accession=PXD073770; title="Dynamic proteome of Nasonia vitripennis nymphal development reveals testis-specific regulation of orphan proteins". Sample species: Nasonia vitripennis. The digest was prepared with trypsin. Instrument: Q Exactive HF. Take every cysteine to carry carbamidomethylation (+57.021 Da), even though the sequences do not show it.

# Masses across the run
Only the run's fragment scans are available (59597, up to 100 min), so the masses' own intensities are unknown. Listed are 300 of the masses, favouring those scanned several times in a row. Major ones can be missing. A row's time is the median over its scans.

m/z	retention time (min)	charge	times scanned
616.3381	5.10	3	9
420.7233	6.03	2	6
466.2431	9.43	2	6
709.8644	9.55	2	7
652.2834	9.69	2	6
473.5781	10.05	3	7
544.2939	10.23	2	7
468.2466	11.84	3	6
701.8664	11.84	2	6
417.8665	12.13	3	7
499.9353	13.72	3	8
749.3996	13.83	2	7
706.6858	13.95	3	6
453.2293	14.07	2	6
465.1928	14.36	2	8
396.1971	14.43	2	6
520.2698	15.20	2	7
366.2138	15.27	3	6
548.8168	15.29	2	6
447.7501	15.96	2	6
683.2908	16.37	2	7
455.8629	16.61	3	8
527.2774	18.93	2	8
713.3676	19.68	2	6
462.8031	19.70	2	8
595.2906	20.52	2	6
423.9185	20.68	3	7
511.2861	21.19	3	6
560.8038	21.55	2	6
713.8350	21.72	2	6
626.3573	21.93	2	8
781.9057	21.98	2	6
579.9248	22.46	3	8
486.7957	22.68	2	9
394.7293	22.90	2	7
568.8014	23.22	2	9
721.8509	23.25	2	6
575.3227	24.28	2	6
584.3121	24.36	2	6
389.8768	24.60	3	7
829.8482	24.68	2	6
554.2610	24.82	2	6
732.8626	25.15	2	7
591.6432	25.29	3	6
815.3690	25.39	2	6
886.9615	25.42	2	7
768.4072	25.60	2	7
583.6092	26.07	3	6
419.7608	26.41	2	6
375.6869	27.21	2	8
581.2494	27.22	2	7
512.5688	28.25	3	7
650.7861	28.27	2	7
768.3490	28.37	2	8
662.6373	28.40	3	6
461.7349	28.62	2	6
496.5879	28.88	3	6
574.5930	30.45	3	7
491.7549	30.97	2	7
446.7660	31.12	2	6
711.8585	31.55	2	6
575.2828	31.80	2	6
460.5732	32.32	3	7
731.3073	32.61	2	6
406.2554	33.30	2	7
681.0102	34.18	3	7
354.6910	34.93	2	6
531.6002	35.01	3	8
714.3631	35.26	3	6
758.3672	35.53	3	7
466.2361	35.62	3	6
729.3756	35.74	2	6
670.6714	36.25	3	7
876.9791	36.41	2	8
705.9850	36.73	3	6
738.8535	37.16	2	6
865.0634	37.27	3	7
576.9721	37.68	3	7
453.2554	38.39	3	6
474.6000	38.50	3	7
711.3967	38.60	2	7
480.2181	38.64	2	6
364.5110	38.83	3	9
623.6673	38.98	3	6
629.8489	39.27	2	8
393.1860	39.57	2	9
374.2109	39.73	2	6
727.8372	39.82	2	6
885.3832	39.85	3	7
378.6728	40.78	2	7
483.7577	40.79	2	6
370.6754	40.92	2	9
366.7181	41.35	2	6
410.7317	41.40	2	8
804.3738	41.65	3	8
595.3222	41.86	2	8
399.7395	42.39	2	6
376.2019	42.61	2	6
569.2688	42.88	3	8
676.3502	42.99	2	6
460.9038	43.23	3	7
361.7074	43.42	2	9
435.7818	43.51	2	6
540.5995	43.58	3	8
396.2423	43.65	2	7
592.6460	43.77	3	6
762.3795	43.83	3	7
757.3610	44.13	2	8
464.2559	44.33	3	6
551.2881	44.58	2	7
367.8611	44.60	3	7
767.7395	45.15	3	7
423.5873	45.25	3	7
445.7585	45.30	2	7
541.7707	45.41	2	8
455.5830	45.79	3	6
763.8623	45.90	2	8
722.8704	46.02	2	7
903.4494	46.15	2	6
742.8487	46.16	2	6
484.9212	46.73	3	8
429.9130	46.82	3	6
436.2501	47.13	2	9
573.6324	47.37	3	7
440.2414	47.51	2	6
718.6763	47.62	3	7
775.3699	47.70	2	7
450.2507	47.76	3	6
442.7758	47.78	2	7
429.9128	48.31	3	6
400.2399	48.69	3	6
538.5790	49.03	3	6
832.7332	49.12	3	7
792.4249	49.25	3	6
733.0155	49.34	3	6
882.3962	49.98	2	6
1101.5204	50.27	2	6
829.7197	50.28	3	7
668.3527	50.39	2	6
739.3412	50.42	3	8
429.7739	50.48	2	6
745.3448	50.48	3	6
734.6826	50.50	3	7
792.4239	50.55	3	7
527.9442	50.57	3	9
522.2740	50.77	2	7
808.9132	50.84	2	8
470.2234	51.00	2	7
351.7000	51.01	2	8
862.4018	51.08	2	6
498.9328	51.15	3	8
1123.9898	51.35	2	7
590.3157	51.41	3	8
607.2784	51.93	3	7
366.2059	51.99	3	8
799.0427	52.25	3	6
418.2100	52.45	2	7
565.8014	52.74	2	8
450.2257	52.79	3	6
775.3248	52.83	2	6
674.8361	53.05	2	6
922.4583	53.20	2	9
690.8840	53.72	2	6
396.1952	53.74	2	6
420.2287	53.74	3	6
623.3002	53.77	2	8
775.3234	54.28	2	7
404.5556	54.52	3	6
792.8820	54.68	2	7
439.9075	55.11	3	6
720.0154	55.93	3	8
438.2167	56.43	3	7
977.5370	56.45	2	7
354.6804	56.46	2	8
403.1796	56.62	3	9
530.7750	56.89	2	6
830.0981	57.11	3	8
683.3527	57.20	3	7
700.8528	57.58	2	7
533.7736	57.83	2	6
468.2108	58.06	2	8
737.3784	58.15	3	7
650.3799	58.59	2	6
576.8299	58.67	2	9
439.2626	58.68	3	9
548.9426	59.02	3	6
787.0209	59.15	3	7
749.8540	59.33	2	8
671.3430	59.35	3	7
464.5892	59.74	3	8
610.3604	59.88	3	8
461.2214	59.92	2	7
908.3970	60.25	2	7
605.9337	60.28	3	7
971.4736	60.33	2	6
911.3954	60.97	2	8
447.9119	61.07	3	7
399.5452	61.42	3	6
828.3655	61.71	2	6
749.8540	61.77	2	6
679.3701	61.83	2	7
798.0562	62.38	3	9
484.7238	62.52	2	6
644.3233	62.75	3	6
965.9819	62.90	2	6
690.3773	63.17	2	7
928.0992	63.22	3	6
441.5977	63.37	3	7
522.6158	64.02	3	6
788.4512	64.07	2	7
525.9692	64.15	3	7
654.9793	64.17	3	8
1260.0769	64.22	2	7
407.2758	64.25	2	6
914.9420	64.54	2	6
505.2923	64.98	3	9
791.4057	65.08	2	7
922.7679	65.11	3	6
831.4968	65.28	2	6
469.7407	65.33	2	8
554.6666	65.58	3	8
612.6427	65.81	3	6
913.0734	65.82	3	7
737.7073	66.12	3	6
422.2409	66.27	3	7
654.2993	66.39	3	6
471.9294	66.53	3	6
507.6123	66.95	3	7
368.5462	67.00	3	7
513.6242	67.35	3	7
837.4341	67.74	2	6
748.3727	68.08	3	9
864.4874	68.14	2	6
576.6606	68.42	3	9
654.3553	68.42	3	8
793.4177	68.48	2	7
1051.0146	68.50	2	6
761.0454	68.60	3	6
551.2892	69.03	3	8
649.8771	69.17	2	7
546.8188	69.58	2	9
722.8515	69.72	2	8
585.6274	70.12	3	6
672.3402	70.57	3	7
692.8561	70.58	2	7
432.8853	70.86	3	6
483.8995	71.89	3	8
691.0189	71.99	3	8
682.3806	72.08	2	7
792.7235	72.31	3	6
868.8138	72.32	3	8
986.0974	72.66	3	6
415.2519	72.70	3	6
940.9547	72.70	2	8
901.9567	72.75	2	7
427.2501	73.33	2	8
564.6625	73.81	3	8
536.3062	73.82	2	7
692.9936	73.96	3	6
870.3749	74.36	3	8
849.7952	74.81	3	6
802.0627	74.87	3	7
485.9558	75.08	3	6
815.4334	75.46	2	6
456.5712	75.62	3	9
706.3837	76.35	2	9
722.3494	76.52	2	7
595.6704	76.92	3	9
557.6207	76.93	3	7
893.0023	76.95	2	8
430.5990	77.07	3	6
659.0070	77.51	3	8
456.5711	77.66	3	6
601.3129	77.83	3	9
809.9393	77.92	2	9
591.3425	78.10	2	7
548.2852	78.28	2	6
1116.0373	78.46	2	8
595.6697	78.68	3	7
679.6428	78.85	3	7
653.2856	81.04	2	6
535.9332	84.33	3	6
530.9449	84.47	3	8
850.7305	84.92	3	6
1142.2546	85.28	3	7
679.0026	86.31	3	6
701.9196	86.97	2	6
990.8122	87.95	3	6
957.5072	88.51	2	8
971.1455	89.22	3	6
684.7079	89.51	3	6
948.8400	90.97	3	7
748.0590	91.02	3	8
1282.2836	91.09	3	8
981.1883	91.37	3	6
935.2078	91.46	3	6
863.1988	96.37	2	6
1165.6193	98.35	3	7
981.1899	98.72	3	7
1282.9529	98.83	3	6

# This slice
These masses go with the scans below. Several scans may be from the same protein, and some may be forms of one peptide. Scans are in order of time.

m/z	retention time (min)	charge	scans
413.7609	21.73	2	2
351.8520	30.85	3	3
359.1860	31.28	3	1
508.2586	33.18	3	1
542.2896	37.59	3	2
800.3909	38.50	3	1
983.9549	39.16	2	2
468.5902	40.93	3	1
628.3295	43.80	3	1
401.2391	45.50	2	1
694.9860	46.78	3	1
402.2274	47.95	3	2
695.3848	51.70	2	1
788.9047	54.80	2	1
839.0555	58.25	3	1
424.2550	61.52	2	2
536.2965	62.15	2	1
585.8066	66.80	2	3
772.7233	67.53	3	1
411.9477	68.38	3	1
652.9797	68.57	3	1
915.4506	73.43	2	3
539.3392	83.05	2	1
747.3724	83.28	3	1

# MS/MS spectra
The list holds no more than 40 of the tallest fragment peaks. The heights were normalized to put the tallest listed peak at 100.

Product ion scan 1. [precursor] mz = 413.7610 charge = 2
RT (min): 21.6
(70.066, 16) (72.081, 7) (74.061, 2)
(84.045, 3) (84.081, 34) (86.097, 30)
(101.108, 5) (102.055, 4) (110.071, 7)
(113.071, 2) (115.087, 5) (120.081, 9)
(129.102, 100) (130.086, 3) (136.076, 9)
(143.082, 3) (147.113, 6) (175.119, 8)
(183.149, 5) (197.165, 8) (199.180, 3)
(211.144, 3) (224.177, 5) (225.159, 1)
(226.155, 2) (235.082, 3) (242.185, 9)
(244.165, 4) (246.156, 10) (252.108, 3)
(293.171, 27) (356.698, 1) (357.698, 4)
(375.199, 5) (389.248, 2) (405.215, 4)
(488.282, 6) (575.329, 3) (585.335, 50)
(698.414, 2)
Assigned peaks:
- y1 +R, 175.119
- y2 +A, 246.156
- y3 +E, 375.199
- y4 +I, 488.282
- y5 +P, 585.335
- y5^2, 293.171
- y6 +L, 698.414
- b2 +KL, 242.185
- b2-18, 224.177
- b2-17, 225.159
- a1, 101.108
- int. LP-28, 183.149
- int. LP, 211.144
- P immonium, 70.066
- E-18 immonium, 84.045
- K-17 immonium, 84.081
- L/I immonium, 86.097
- E immonium, 102.055
First choice: KLPIEAR
Posterior probability: 99%
From: Elongator complex protein 2 (A0A7M7IT67)

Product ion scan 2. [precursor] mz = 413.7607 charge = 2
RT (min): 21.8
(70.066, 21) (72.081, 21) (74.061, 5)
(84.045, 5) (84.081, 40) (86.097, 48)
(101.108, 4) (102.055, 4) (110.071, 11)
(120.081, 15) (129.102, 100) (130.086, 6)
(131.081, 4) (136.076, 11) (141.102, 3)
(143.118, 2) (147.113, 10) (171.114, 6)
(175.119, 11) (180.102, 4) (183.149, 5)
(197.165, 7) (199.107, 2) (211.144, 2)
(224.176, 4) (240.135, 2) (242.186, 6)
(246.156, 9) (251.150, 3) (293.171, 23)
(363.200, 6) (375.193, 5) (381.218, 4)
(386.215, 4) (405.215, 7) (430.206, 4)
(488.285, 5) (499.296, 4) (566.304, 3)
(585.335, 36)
The same precursor as scan 1 and at about the same time. Recurring here: that scan's b2, y1, y2, y3, y4, y5 and y5^2.
Assigned peaks:
- y1 +R, 175.119
- y2 +A, 246.156
- y3 +E, 375.193
- y4 +I, 488.285
- y5 +P, 585.335
- y5^2, 293.171
- b2 +KL, 242.186
- b2-18, 224.176
- a1, 101.108
- P immonium, 70.066
- E-18 immonium, 84.045
- K-17 immonium, 84.081
- L/I immonium, 86.097
- E immonium, 102.055
First choice: KLPIEAR
Posterior probability: 99%
From: Elongator complex protein 2 (A0A7M7IT67)

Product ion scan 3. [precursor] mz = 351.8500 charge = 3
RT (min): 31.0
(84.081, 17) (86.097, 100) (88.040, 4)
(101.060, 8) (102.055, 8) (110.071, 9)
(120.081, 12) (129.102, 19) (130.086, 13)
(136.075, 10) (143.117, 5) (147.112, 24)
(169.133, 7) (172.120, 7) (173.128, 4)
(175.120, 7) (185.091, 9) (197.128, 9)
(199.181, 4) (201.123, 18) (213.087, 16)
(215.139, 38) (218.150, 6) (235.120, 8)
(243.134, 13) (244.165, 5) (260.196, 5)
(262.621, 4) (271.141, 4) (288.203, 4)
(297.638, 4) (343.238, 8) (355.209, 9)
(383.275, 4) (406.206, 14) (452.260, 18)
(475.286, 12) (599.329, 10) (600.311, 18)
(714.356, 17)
Assigned peaks:
- y1 +K, 147.112
- y2 +A, 218.150
- y3 +H, 355.209
- y4 +P, 452.260
- y5 +F, 599.329
- y6 +D, 714.356
- y7^2 +P, 406.206
- y7^3, 271.141
- b2 +LE, 243.134
- y1-18, 129.102
- y1-17, 130.086
- y2-17, 201.123
- a2, 215.139
- int. PD-28, 185.091
- int. PD, 213.087
- int. PH, 235.120
- K-17 immonium, 84.081
- L/I immonium, 86.097
- D immonium, 88.040
- E immonium, 102.055
- H immonium, 110.071
- F immonium, 120.081
First choice: LEPDFPHAK
Posterior probability: 99%
From: USP domain-containing protein (A0A7M7HDK5)

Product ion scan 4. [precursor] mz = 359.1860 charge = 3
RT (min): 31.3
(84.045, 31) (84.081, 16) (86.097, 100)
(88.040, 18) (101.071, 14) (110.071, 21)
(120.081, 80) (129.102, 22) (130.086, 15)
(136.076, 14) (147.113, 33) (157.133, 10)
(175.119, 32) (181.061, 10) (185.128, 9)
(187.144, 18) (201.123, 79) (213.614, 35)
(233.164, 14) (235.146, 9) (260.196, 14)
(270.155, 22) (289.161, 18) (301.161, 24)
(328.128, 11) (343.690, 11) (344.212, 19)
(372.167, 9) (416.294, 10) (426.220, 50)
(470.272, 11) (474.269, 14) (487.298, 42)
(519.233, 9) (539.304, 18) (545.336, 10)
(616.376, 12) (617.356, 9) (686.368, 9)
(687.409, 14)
Assigned peaks:
- y1 +R, 175.119
- y2 +N, 289.161
- y3 +H, 426.220
- y3^2, 213.614
- y4 +I, 539.304
- y4^2, 270.155
- y5 +F, 686.368
- y5^2, 343.690
- b3-18, 372.167
- b4-18, 519.233
- a1, 101.071
- Q-17 immonium, 84.045
- L/I immonium, 86.097
- H immonium, 110.071
- F immonium, 120.081
First choice: QNFFIHNR
Posterior probability: 99%
From: Elongator complex protein 2 (A0A7M7IT67)

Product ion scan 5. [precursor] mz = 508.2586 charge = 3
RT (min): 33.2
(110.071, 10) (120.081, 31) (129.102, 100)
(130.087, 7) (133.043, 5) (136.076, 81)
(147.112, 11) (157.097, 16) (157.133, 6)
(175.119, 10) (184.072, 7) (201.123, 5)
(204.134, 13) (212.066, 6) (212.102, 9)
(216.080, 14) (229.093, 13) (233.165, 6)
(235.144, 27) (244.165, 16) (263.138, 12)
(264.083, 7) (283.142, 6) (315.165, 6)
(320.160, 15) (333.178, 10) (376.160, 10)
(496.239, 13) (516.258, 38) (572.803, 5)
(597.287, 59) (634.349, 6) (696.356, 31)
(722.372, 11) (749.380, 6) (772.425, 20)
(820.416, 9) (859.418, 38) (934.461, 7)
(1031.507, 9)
Assigned peaks:
- y1 +R, 175.119
- y5, 634.349
- y6 +D, 749.380
- y7 +A, 820.416
- y8 +N, 934.461
- y9 +P, 1031.507
- y9^2, 516.258
- y10^2 +L, 572.803
- b2 +NN, 229.093
- b3 +F, 376.160
- b2-17, 212.066
- int. PNA, 283.142
- F immonium, 120.081
First choice: NNFLPNADETTKR picked at isotope +3
Posterior probability: 99%
From: USP domain-containing protein (A0A7M7HDK5)

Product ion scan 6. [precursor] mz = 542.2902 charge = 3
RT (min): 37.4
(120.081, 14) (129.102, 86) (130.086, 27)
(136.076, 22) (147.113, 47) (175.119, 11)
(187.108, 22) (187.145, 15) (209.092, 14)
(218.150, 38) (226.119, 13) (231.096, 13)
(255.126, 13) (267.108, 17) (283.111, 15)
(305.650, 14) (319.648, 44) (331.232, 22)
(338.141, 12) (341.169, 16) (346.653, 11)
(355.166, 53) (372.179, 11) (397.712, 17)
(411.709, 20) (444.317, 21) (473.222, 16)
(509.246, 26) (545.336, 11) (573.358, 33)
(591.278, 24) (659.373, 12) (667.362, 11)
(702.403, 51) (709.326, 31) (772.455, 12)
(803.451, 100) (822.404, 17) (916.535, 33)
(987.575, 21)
Assigned peaks:
- y1 +K, 147.113
- y2 +A, 218.150
- y3 +L, 331.232
- y4 +L, 444.317
- b2 +HE, 267.108
- b3 +A, 338.141
- b4^2 +I, 226.119
- b10^2, 591.278
- y1-18, 129.102
- y1-17, 130.086
First choice: HEAIVKNVHDLLAK plus a potassium ion in place of a proton (+37.956 Da), site not determined
Posterior probability: 90%
From: USP domain-containing protein (A0A7M7HDK5)

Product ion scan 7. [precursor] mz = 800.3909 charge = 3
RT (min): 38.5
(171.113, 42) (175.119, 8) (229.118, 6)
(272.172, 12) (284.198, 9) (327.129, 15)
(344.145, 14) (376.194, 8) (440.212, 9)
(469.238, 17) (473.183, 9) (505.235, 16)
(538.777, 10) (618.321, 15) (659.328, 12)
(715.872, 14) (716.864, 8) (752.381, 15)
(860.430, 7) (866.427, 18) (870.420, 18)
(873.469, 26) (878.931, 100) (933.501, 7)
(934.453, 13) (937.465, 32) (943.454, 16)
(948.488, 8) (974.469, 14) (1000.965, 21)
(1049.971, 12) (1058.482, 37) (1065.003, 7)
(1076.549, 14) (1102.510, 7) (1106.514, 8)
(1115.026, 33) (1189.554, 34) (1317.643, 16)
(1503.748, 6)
Assigned peaks:
- y1 +R, 175.119
- y3 +NS, 376.194
- y4 +E, 505.235
- y5 +I, 618.321
- y7 +NQ, 860.430
- y8 +N, 974.469
- y10 +SQ, 1189.554
- y11 +K, 1317.643
- y11^2, 659.328
- y12^2 +I, 715.872
- y15^2 +PND, 878.931
- y16^2 +E, 943.454
- y17^2 +D, 1000.965
- y18^2 +D, 1058.482
- y19^2 +L, 1115.026
- b2 +AV, 171.113
- b3 +L, 284.198
- y15-17^2, 870.420
- y16-18^2, 934.453
- y18-17^2, 1049.971
- y19-17^2, 1106.514
- int. LD, 229.118
- int. PND, 327.129
- int. LDD, 344.145
- int. PNDI, 440.212
First choice: AVLDDEPNDIKSQNNQIENSR
Posterior probability: 90%
From: Elongator complex protein 2 (A0A7M7IT67)

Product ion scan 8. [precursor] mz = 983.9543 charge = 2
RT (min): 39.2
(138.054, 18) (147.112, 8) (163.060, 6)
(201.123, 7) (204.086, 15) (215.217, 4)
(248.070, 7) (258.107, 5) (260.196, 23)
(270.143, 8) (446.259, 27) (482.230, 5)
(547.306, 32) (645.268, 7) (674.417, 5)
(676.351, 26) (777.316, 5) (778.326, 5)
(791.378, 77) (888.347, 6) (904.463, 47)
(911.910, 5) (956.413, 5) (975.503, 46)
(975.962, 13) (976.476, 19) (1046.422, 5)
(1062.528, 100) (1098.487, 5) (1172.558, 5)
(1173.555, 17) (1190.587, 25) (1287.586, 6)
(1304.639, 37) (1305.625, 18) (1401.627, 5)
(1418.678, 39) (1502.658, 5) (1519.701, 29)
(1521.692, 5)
Assigned peaks:
- y1 +K, 147.112
- y2 +L, 260.196
- y4 +GE, 446.259
- y5 +T, 547.306
- y6 +E, 676.351
- y7 +D, 791.378
- y8 +I, 904.463
- y9 +A, 975.503
- y10 +S, 1062.528
- y11 +Q, 1190.587
- y12 +N, 1304.639
- y13 +N, 1418.678
- y14 +T, 1519.701
- b2 +IS, 201.123
- b7, 777.316
- y11-17, 1173.555
- y12-17, 1287.586
- y13-17, 1401.627
- b3-18, 270.143
- b6-18, 645.268
- b8-17, 888.347
- b10-17, 1046.422
- int. SC, 248.070
- b7 iso1, 778.326
First choice: ISSCTNNQSAIDETGELK
Posterior probability: 99%
From: Elongator complex protein 2 (A0A7M7IT67)

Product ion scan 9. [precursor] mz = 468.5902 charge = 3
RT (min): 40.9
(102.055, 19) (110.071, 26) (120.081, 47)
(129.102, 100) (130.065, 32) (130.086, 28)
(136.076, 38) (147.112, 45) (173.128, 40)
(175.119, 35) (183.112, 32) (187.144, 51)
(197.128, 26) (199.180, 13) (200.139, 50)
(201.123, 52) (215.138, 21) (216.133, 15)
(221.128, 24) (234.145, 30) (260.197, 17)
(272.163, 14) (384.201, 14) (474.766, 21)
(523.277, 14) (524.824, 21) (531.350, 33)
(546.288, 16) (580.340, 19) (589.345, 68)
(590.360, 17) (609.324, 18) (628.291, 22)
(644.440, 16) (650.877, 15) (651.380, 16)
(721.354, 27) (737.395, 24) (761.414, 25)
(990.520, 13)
Assigned peaks:
- y1 +K, 147.112
- y2 +I, 260.197
- y3^2 +I, 187.144
- y5 +SA, 531.350
- y6 +I, 644.440
- y11^2, 580.340
- y1-18, 129.102
- y1-17, 130.086
- E immonium, 102.055
First choice: NESKNDAISAIIK picked at isotope +1
Posterior probability: 98%
From: USP domain-containing protein (A0A7M7HDK5)

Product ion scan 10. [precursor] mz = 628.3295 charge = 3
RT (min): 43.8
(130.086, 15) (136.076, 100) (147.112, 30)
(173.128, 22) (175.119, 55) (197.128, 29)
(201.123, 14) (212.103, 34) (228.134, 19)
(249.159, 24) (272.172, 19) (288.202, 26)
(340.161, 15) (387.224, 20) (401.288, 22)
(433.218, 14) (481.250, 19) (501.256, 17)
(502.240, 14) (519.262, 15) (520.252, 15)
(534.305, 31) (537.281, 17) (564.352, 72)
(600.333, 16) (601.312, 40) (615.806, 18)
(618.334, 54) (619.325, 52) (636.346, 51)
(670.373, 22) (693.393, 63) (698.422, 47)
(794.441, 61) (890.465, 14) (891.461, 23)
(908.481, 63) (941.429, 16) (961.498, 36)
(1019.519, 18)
Assigned peaks:
- y1 +R, 175.119
- y2 +L, 288.202
- y3 +I, 401.288
- y4 +Y, 564.352
- y5 +E, 693.393
- y6 +T, 794.441
- y7 +N, 908.481
- b5, 537.281
- b6 +V, 636.346
- y7-18, 890.465
- y7-17, 891.461
- y8-17, 1019.519
- y10-17^2, 615.806
- b4-17, 433.218
- b5-18, 519.262
- b5-17, 520.252
- b6-18, 618.334
- b6-17, 619.325
- int. VP, 197.128
- int. PN, 212.103
- int. PNQ, 340.161
- Y immonium, 136.076
First choice: QALHSVPNQNTEYILR
Posterior probability: 99%
From: USP domain-containing protein (A0A7M7HDK5)

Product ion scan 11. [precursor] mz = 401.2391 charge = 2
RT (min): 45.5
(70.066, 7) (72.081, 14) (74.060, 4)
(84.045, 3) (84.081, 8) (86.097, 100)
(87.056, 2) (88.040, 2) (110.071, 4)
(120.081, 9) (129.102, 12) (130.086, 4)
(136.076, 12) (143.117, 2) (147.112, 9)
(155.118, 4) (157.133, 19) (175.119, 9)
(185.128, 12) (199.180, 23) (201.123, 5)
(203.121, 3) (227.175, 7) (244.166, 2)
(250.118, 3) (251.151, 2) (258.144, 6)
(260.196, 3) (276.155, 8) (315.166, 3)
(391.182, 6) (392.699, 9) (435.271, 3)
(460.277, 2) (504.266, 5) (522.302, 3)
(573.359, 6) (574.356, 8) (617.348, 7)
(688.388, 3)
Assigned peaks:
- y1 +K, 147.112
- y2 +E, 276.155
- y3 +D, 391.182
- y4 +L, 504.266
- y5 +L, 617.348
- y6 +A, 688.388
- b2 +LA, 185.128
- y1-18, 129.102
- y1-17, 130.086
- y2-18, 258.144
- a2, 157.133
- int. LL-28, 199.180
- int. LL, 227.175
- E-18 immonium, 84.045
- K-17 immonium, 84.081
- L/I immonium, 86.097
- D immonium, 88.040
First choice: LALLDEK
Posterior probability: 99%
From: USP domain-containing protein (A0A7M7HDK5)

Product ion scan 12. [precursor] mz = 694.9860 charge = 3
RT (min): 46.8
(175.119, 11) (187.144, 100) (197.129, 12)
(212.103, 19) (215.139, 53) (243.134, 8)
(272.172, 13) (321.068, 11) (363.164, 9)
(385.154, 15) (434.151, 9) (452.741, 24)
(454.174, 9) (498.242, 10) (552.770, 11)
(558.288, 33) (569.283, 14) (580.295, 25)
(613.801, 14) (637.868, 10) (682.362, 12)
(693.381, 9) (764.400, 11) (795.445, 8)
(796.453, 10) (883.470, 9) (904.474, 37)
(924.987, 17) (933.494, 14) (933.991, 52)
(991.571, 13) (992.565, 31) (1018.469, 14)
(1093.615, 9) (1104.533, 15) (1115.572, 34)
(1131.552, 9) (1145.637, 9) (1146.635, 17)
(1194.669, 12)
Assigned peaks:
- y1 +R, 175.119
- y2 +P, 272.172
- y5 +GHN, 580.295
- y6 +I, 693.381
- y8 +PN, 904.474
- y8^2, 452.741
- y10 +PN, 1115.572
- y10^2, 558.288
- b2 +EI, 243.134
- y11-18^2, 613.801
- b3-18, 385.154
- a2, 215.139
- int. ICC, 434.151
First choice: EICCLYEPNPNIGHNPR
Posterior probability: 90%
From: USP domain-containing protein (A0A7M7HDK5)
Likely interfering peptide: TITGFQTHTTPVLLAHGER, charge 3, m/z 693.71; its peaks: y4 498.242, y5 569.283, y6 682.362, y7 795.445, y9 991.571

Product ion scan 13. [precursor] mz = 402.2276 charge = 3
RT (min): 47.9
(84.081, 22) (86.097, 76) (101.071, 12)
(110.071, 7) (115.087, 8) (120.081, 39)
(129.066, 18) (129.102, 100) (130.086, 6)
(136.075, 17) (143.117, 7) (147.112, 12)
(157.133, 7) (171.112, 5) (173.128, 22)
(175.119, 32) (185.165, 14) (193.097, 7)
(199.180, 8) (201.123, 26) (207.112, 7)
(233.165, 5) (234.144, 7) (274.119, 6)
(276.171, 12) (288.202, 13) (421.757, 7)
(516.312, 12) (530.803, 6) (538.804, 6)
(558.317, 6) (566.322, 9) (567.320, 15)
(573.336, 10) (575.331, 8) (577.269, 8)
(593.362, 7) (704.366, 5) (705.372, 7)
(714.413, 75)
Assigned peaks:
- y1 +R, 175.119
- y2 +L, 288.202
- y4 +DI, 516.312
- y6 +PT, 714.413
- y7^2 +K, 421.757
- y9^2 +SF, 538.804
- y10^2 +G, 567.320
- b2 +AG, 129.066
- y10-18^2, 558.317
- a2, 101.071
- int. FK, 276.171
- K-17 immonium, 84.081
- L/I immonium, 86.097
- F immonium, 120.081
First choice: AGSFKPTDILR
Posterior probability: 99%
From: Elongator complex protein 2 (A0A7M7IT67)

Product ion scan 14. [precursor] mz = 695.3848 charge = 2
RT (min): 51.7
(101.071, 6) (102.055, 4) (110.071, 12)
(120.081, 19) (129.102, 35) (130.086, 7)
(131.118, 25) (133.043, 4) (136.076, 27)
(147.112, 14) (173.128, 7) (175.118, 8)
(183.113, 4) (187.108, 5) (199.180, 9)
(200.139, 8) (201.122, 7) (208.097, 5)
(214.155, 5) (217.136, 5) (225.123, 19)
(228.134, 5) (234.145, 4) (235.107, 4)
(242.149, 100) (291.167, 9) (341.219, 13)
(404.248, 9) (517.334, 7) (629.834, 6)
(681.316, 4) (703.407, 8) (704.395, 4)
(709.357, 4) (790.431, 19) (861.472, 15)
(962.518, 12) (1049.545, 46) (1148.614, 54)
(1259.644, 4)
Assigned peaks:
- y1 +K, 147.112
- y2 +S, 234.145
- y3 +G, 291.167
- y4 +L, 404.248
- y5 +L, 517.334
- y7 +GE, 703.407
- y8 +S, 790.431
- y9 +A, 861.472
- y10 +T, 962.518
- y11 +S, 1049.545
- y12 +V, 1148.614
- b2 +IQ, 242.149
- b3 +V, 341.219
- y1-18, 129.102
- y1-17, 130.086
- y13-17, 1259.644
- y13-18^2, 629.834
- b2-17, 225.123
- a2, 214.155
- int. VS, 187.108
- int. QV-28, 200.139
- int. QV, 228.134
- Q immonium, 101.071
- E immonium, 102.055
First choice: IQVSTASGELLGSK
Posterior probability: 99%
From: Carboxylic ester hydrolase (100124192, A0A7M6UDJ1)

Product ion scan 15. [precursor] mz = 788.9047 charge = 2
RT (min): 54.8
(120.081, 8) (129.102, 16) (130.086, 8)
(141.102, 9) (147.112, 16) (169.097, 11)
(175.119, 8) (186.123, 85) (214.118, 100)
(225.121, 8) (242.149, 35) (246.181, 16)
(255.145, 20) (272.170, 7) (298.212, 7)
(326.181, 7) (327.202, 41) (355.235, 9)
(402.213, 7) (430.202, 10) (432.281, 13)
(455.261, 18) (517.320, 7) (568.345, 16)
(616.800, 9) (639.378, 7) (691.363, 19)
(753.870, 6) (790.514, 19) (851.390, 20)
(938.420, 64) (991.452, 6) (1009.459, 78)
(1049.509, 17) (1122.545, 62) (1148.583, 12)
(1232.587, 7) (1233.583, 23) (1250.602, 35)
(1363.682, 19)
Assigned peaks:
- y1 +K, 147.112
- y2 +V, 246.181
- y4 +SV, 432.281
- y7 +GSD, 691.363
- y8 +C, 851.390
- y9 +S, 938.420
- y10 +A, 1009.459
- y11 +L, 1122.545
- y12 +Q, 1250.602
- y13 +I, 1363.682
- b2 +NV, 214.118
- b3 +I, 327.202
- b4 +Q, 455.261
- b5 +L, 568.345
- b6 +A, 639.378
- y1-18, 129.102
- y1-17, 130.086
- y10-18, 991.452
- y12-18, 1232.587
- y12-17, 1233.583
- y12-18^2, 616.800
- a2, 186.123
- int. IQ, 242.149
- int. IQL, 355.235
First choice: NVIQLASCGSDSVVK
Posterior probability: 99%
From: Elongator complex protein 2 (A0A7M7IT67)

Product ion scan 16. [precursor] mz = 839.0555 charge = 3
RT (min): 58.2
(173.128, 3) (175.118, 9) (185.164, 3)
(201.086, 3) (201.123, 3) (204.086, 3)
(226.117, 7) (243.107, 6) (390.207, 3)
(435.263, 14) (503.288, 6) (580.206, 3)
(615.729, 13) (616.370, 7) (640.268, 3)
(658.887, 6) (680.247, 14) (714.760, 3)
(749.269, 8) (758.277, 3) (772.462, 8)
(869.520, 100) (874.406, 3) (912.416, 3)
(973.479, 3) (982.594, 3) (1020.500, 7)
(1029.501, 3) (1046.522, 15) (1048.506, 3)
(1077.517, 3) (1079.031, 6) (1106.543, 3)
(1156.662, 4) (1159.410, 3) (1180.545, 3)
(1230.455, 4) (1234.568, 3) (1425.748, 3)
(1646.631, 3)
Assigned peaks:
- y1 +R, 175.118
- y3 +SQ, 390.207
- y4 +L, 503.288
- y5 +L, 616.370
- y7 +GV, 772.462
- y8 +P, 869.520
- y8^2, 435.263
- y9 +L, 982.594
- y11 +SS, 1156.662
- b10, 1159.410
- b10^2, 580.206
- b11 +A, 1230.455
- b11^2, 615.729
- b12^2 +E, 680.247
- b15 +SSL, 1646.631
- b13-18^2, 714.760
- b14-18^2, 758.277
- int. SL-28, 173.128
- int. EA, 201.086
- int. SL, 201.123
First choice: M(ox)EGCHPSSQEAESSLPGVLLSQR
Posterior probability: 90%
From: USP domain-containing protein (A0A7M7HDK5)

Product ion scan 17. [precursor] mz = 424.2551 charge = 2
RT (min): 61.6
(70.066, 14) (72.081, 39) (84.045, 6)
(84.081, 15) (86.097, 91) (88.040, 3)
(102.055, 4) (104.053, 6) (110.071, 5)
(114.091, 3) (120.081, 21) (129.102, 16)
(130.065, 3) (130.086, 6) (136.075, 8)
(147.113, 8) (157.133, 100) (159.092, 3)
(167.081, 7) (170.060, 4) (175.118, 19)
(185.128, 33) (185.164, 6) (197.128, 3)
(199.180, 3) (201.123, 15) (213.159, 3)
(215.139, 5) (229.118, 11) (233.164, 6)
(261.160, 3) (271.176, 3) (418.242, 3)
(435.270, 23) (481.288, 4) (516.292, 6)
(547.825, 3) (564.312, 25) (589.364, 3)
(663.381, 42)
Assigned peaks:
- y1 +R, 175.118
- y3 +FL, 435.270
- y4 +E, 564.312
- y5 +V, 663.381
- b2 +AI, 185.128
- y2-17, 271.176
- y3-17, 418.242
- a2, 157.133
- int. IV-28, 185.164
- int. VE-28, 201.123
- int. IV, 213.159
- int. VE, 229.118
- int. FL-28, 233.164
- int. FL, 261.160
- V immonium, 72.081
- E-18 immonium, 84.045
- L/I immonium, 86.097
- E immonium, 102.055
- F immonium, 120.081
First choice: AIVEFLR
Posterior probability: 90%
Competing matches: ALVEFLR [5%]
The I/L forms fit the peaks equally well.
From: Carboxylic ester hydrolase (100124192, A0A7M6UDJ1)

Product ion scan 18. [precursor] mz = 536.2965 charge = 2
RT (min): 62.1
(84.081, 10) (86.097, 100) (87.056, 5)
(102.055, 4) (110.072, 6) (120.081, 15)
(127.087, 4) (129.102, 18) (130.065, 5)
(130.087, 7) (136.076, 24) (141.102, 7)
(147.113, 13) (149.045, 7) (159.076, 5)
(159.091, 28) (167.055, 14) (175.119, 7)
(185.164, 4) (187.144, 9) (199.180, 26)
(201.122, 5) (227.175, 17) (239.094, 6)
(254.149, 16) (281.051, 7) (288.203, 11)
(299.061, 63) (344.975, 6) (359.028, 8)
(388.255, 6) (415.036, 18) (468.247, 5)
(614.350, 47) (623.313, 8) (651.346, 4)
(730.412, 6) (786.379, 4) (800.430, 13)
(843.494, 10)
Assigned peaks:
- y1 +K, 147.113
- y3 +LQ, 388.255
- y5 +PE, 614.350
- y6 +W, 800.430
- b2 +GT, 159.076
- y1-18, 129.102
- y1-17, 130.087
- b3-18, 254.149
- int. PELQ, 468.247
- K-17 immonium, 84.081
- L/I immonium, 86.097
- E immonium, 102.055
- W immonium, 159.091
First choice: GTLWPELQK
Posterior probability: 99%
From: Elongator complex protein 2 (A0A7M7IT67)

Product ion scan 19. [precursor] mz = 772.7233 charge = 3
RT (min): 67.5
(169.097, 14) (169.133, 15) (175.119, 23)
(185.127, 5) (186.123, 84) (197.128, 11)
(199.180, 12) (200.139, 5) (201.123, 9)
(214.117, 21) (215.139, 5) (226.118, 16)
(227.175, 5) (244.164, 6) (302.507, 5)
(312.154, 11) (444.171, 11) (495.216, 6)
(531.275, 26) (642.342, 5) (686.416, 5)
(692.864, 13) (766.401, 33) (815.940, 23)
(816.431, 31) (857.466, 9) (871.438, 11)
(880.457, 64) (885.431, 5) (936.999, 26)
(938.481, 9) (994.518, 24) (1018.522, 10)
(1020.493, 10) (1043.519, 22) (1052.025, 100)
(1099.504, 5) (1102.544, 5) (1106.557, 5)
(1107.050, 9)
Assigned peaks:
- y1 +R, 175.119
- y11^2, 642.342
- y12^2 +T, 692.864
- y13^2 +F, 766.401
- y14^2 +V, 815.940
- y15^2 +E, 880.457
- y16^2 +I, 936.999
- y17^2 +D, 994.518
- y18^2 +D, 1052.025
- b2 +NV, 214.117
- b4 +DD, 444.171
- y18-17^2, 1043.519
- a2, 186.123
- int. LA, 185.127
- int. TL-18, 197.128
- int. SL, 201.123
- int. TL, 215.139
First choice: NVDDIEVFTHTNDTLASLRR
Posterior probability: 90%
From: USP domain-containing protein (A0A7M7HDK5)

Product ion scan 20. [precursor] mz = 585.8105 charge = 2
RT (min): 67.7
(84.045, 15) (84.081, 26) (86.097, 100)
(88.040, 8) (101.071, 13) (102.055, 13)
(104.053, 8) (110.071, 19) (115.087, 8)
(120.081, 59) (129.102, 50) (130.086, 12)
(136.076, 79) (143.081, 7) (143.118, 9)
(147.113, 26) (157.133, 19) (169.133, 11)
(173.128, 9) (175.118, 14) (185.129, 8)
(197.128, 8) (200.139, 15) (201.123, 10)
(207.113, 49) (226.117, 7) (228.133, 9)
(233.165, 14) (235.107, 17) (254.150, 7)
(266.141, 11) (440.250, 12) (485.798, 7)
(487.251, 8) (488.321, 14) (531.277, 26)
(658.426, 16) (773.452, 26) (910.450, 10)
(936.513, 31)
Assigned peaks:
- y1 +R, 175.118
- y4 +SIL, 488.321
- y6 +AV, 658.426
- y7 +D, 773.452
- y8 +Y, 936.513
- b2 +AY, 235.107
- a2, 207.113
- int. SI-28, 173.128
- int. SI, 201.123
- L/I immonium, 86.097
- D immonium, 88.040
- Y immonium, 136.076
First choice: AYYDAVSILR
Posterior probability: 90%
From: USP domain-containing protein (A0A7M7HDK5)

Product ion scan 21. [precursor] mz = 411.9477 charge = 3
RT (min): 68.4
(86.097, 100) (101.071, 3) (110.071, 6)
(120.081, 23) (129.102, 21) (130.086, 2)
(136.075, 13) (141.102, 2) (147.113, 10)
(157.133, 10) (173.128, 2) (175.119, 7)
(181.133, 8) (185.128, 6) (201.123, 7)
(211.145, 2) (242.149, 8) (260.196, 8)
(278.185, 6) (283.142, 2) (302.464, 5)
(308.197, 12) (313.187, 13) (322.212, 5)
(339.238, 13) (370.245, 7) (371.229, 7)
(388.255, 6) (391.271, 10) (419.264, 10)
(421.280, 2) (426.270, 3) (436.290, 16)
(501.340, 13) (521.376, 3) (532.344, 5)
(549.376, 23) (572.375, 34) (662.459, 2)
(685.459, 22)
Assigned peaks:
- y1 +K, 147.113
- y2 +L, 260.196
- y3 +Q, 388.255
- y4 +I, 501.340
- y5 +A, 572.375
- y6 +L, 685.459
- b3 +KLP, 339.238
- b4 +P, 436.290
- b5 +I, 549.376
- b6 +L, 662.459
- y1-18, 129.102
- y1-17, 130.086
- y3-18, 370.245
- y3-17, 371.229
- b3-17, 322.212
- b4-17, 419.264
- b5-17, 532.344
- a5, 521.376
- int. LA-28, 157.133
- int. LA, 185.128
- int. LP, 211.145
- int. IQ, 242.149
- int. LPP, 308.197
- int. AIQ, 313.187
- int. LPPI, 421.280
- int. LAIQ, 426.270
- L/I immonium, 86.097
- Q immonium, 101.071
First choice: KLPPILAIQLK
Posterior probability: 99%
From: USP domain-containing protein (A0A7M7HDK5)

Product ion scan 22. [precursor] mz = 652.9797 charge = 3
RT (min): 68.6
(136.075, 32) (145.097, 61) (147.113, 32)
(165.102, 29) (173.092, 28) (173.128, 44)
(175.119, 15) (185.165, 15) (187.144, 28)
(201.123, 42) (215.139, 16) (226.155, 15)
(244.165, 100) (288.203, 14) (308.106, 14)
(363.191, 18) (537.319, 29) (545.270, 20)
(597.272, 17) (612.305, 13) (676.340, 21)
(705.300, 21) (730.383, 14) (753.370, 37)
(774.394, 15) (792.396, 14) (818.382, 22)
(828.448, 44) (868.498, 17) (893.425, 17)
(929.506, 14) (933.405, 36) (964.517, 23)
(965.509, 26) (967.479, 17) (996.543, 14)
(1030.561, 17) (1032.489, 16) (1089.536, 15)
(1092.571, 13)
Assigned peaks:
- y1 +K, 147.113
- y2 +P, 244.165
- y4 +WD, 545.270
- y5 +C, 705.300
- y6 +L, 818.382
- y7 +D, 933.405
- y8 +V, 1032.489
- b2 +TA, 173.092
- y2-18, 226.155
- a2, 145.097
- int. PSGHFA, 597.272
First choice: TAPSGHFAGVVDLCWDPK
Posterior probability: 90%
From: Elongator complex protein 2 (A0A7M7IT67)

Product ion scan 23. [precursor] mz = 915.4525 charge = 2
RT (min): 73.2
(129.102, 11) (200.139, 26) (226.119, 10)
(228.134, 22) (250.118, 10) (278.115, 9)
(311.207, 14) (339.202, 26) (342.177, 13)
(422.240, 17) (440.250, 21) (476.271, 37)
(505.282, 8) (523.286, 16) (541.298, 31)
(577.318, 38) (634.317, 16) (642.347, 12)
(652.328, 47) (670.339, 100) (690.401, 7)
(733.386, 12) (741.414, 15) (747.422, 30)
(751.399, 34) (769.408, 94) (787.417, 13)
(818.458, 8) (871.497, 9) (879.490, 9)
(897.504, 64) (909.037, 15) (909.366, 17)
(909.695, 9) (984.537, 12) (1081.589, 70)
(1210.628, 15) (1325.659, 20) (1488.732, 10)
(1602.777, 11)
Assigned peaks:
- y8, 984.537
- y9 +P, 1081.589
- y9^2, 541.298
- y10 +E, 1210.628
- y11 +D, 1325.659
- y12 +Y, 1488.732
- y13 +N, 1602.777
- b2 +NI, 228.134
- b3 +N, 342.177
- a2, 200.139
First choice: NINYDEPPLEEELVR
Posterior probability: 90%
From: Elongator complex protein 2 (A0A7M7IT67)

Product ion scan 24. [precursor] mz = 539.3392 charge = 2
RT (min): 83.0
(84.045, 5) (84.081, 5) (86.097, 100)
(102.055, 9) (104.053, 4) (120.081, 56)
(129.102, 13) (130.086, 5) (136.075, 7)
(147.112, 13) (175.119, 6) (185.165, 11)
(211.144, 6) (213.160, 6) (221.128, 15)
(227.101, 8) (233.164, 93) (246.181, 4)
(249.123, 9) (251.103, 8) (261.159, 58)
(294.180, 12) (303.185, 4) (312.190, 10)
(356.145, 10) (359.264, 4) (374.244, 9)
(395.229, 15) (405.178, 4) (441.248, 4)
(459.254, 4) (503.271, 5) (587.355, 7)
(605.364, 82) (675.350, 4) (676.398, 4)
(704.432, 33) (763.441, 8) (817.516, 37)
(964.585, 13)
Assigned peaks:
- y1 +K, 147.112
- y2 +F, 294.180
- y3 +T, 395.229
- y5 +PL, 605.364
- y5^2, 303.185
- y6 +V, 704.432
- y7 +I, 817.516
- y8 +F, 964.585
- b2 +IF, 261.159
- b3 +I, 374.244
- y1-18, 129.102
- y1-17, 130.086
- y5-18, 587.355
- a2, 233.164
- int. IV-28, 185.165
- int. PL, 211.144
- int. IV, 213.160
- int. TF-28, 221.128
- int. TF, 249.123
- int. PLT, 312.190
- K-17 immonium, 84.081
- L/I immonium, 86.097
- F immonium, 120.081
First choice: IFIVPLTFK
Posterior probability: 99%
From: Elongator complex protein 2 (A0A7M7IT67)

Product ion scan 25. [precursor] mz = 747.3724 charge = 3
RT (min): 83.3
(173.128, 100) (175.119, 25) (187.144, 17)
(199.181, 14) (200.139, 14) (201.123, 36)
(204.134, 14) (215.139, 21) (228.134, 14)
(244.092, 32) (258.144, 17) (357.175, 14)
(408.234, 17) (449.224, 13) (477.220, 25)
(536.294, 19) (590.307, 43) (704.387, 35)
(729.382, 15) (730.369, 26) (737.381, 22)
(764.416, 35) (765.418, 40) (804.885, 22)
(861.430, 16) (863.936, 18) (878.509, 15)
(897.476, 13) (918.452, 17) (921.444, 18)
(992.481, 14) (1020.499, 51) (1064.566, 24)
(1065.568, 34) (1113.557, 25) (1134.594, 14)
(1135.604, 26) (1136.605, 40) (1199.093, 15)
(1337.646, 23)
Assigned peaks:
- y1 +R, 175.119
- y9, 1113.557
- y11 +SH, 1337.646
- y14^2 +DGV, 804.885
- y15^2 +I, 861.430
- y16^2 +N, 918.452
- y18^2 +GF, 1020.499
- b2 +SL, 201.123
- b3 +G, 258.144
- a2, 173.128
First choice: SLGFNIDGVSHGDELTYLFR
Posterior probability: 90%
From: Carboxylic ester hydrolase (100124192, A0A7M6UDJ1)

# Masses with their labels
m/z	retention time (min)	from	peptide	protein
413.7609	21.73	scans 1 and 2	KLPIEAR	Elongator complex protein 2 (A0A7M7IT67)
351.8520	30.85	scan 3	LEPDFPHAK	USP domain-containing protein (A0A7M7HDK5)
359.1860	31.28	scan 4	QNFFIHNR	Elongator complex protein 2 (A0A7M7IT67)
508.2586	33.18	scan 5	NNFLPNADETTKR picked at isotope +3	USP domain-containing protein (A0A7M7HDK5)
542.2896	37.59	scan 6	HEAIVKNVHDLLAK and a potassium ion in place of a proton (+37.956 Da), position not fixed by the fragments	USP domain-containing protein (A0A7M7HDK5)
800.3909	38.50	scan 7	AVLDDEPNDIKSQNNQIENSR	Elongator complex protein 2 (A0A7M7IT67)
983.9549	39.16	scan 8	ISSCTNNQSAIDETGELK	Elongator complex protein 2 (A0A7M7IT67)
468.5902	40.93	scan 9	NESKNDAISAIIK picked at isotope +1	USP domain-containing protein (A0A7M7HDK5)
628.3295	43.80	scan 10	QALHSVPNQNTEYILR	USP domain-containing protein (A0A7M7HDK5)
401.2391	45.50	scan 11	LALLDEK	USP domain-containing protein (A0A7M7HDK5)
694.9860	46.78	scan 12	EICCLYEPNPNIGHNPR	USP domain-containing protein (A0A7M7HDK5)
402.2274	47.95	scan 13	AGSFKPTDILR	Elongator complex protein 2 (A0A7M7IT67)
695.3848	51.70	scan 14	IQVSTASGELLGSK	Carboxylic ester hydrolase (A0A7M6UDJ1)
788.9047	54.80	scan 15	NVIQLASCGSDSVVK	Elongator complex protein 2 (A0A7M7IT67)
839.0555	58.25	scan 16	M(ox)EGCHPSSQEAESSLPGVLLSQR	USP domain-containing protein (A0A7M7HDK5)
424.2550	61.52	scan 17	AIVEFLR	Carboxylic ester hydrolase (A0A7M6UDJ1)
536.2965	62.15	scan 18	GTLWPELQK	Elongator complex protein 2 (A0A7M7IT67)
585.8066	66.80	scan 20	AYYDAVSILR	USP domain-containing protein (A0A7M7HDK5)
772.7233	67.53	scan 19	NVDDIEVFTHTNDTLASLRR	USP domain-containing protein (A0A7M7HDK5)
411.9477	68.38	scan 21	KLPPILAIQLK	USP domain-containing protein (A0A7M7HDK5)
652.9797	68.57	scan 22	TAPSGHFAGVVDLCWDPK	Elongator complex protein 2 (A0A7M7IT67)
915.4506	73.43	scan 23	NINYDEPPLEEELVR	Elongator complex protein 2 (A0A7M7IT67)
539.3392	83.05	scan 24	IFIVPLTFK	Elongator complex protein 2 (A0A7M7IT67)
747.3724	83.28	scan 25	SLGFNIDGVSHGDELTYLFR	Carboxylic ester hydrolase (A0A7M6UDJ1)

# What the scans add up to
- Scans 1, 2, 4, 7, 8, 13, 15, 18, 22, 23 and 24: 10 peptides of Elongator complex protein 2 (A0A7M7IT67). These scans cover residues 94-104, 157-163, 251-268, 272-279, 391-408, 471-479, 512-556 and 781-795 of its 802 residues.
- Scans 3, 5, 6, 9, 10, 11, 12, 16, 19, 20 and 21: 11 peptides of USP domain-containing protein (A0A7M7HDK5). These scans cover residues 67-82, 305-317, 447-460, 580-596, 829-838, 911-930, 1007-1029, 1154-1166, 1218-1233 and 1824-1834 of its 2606 residues.
- Scans 14, 17 and 25: 3 peptides of Carboxylic ester hydrolase (100124192, A0A7M6UDJ1). These scans cover residues 9-22, 251-257 and 426-445 of its 536 residues.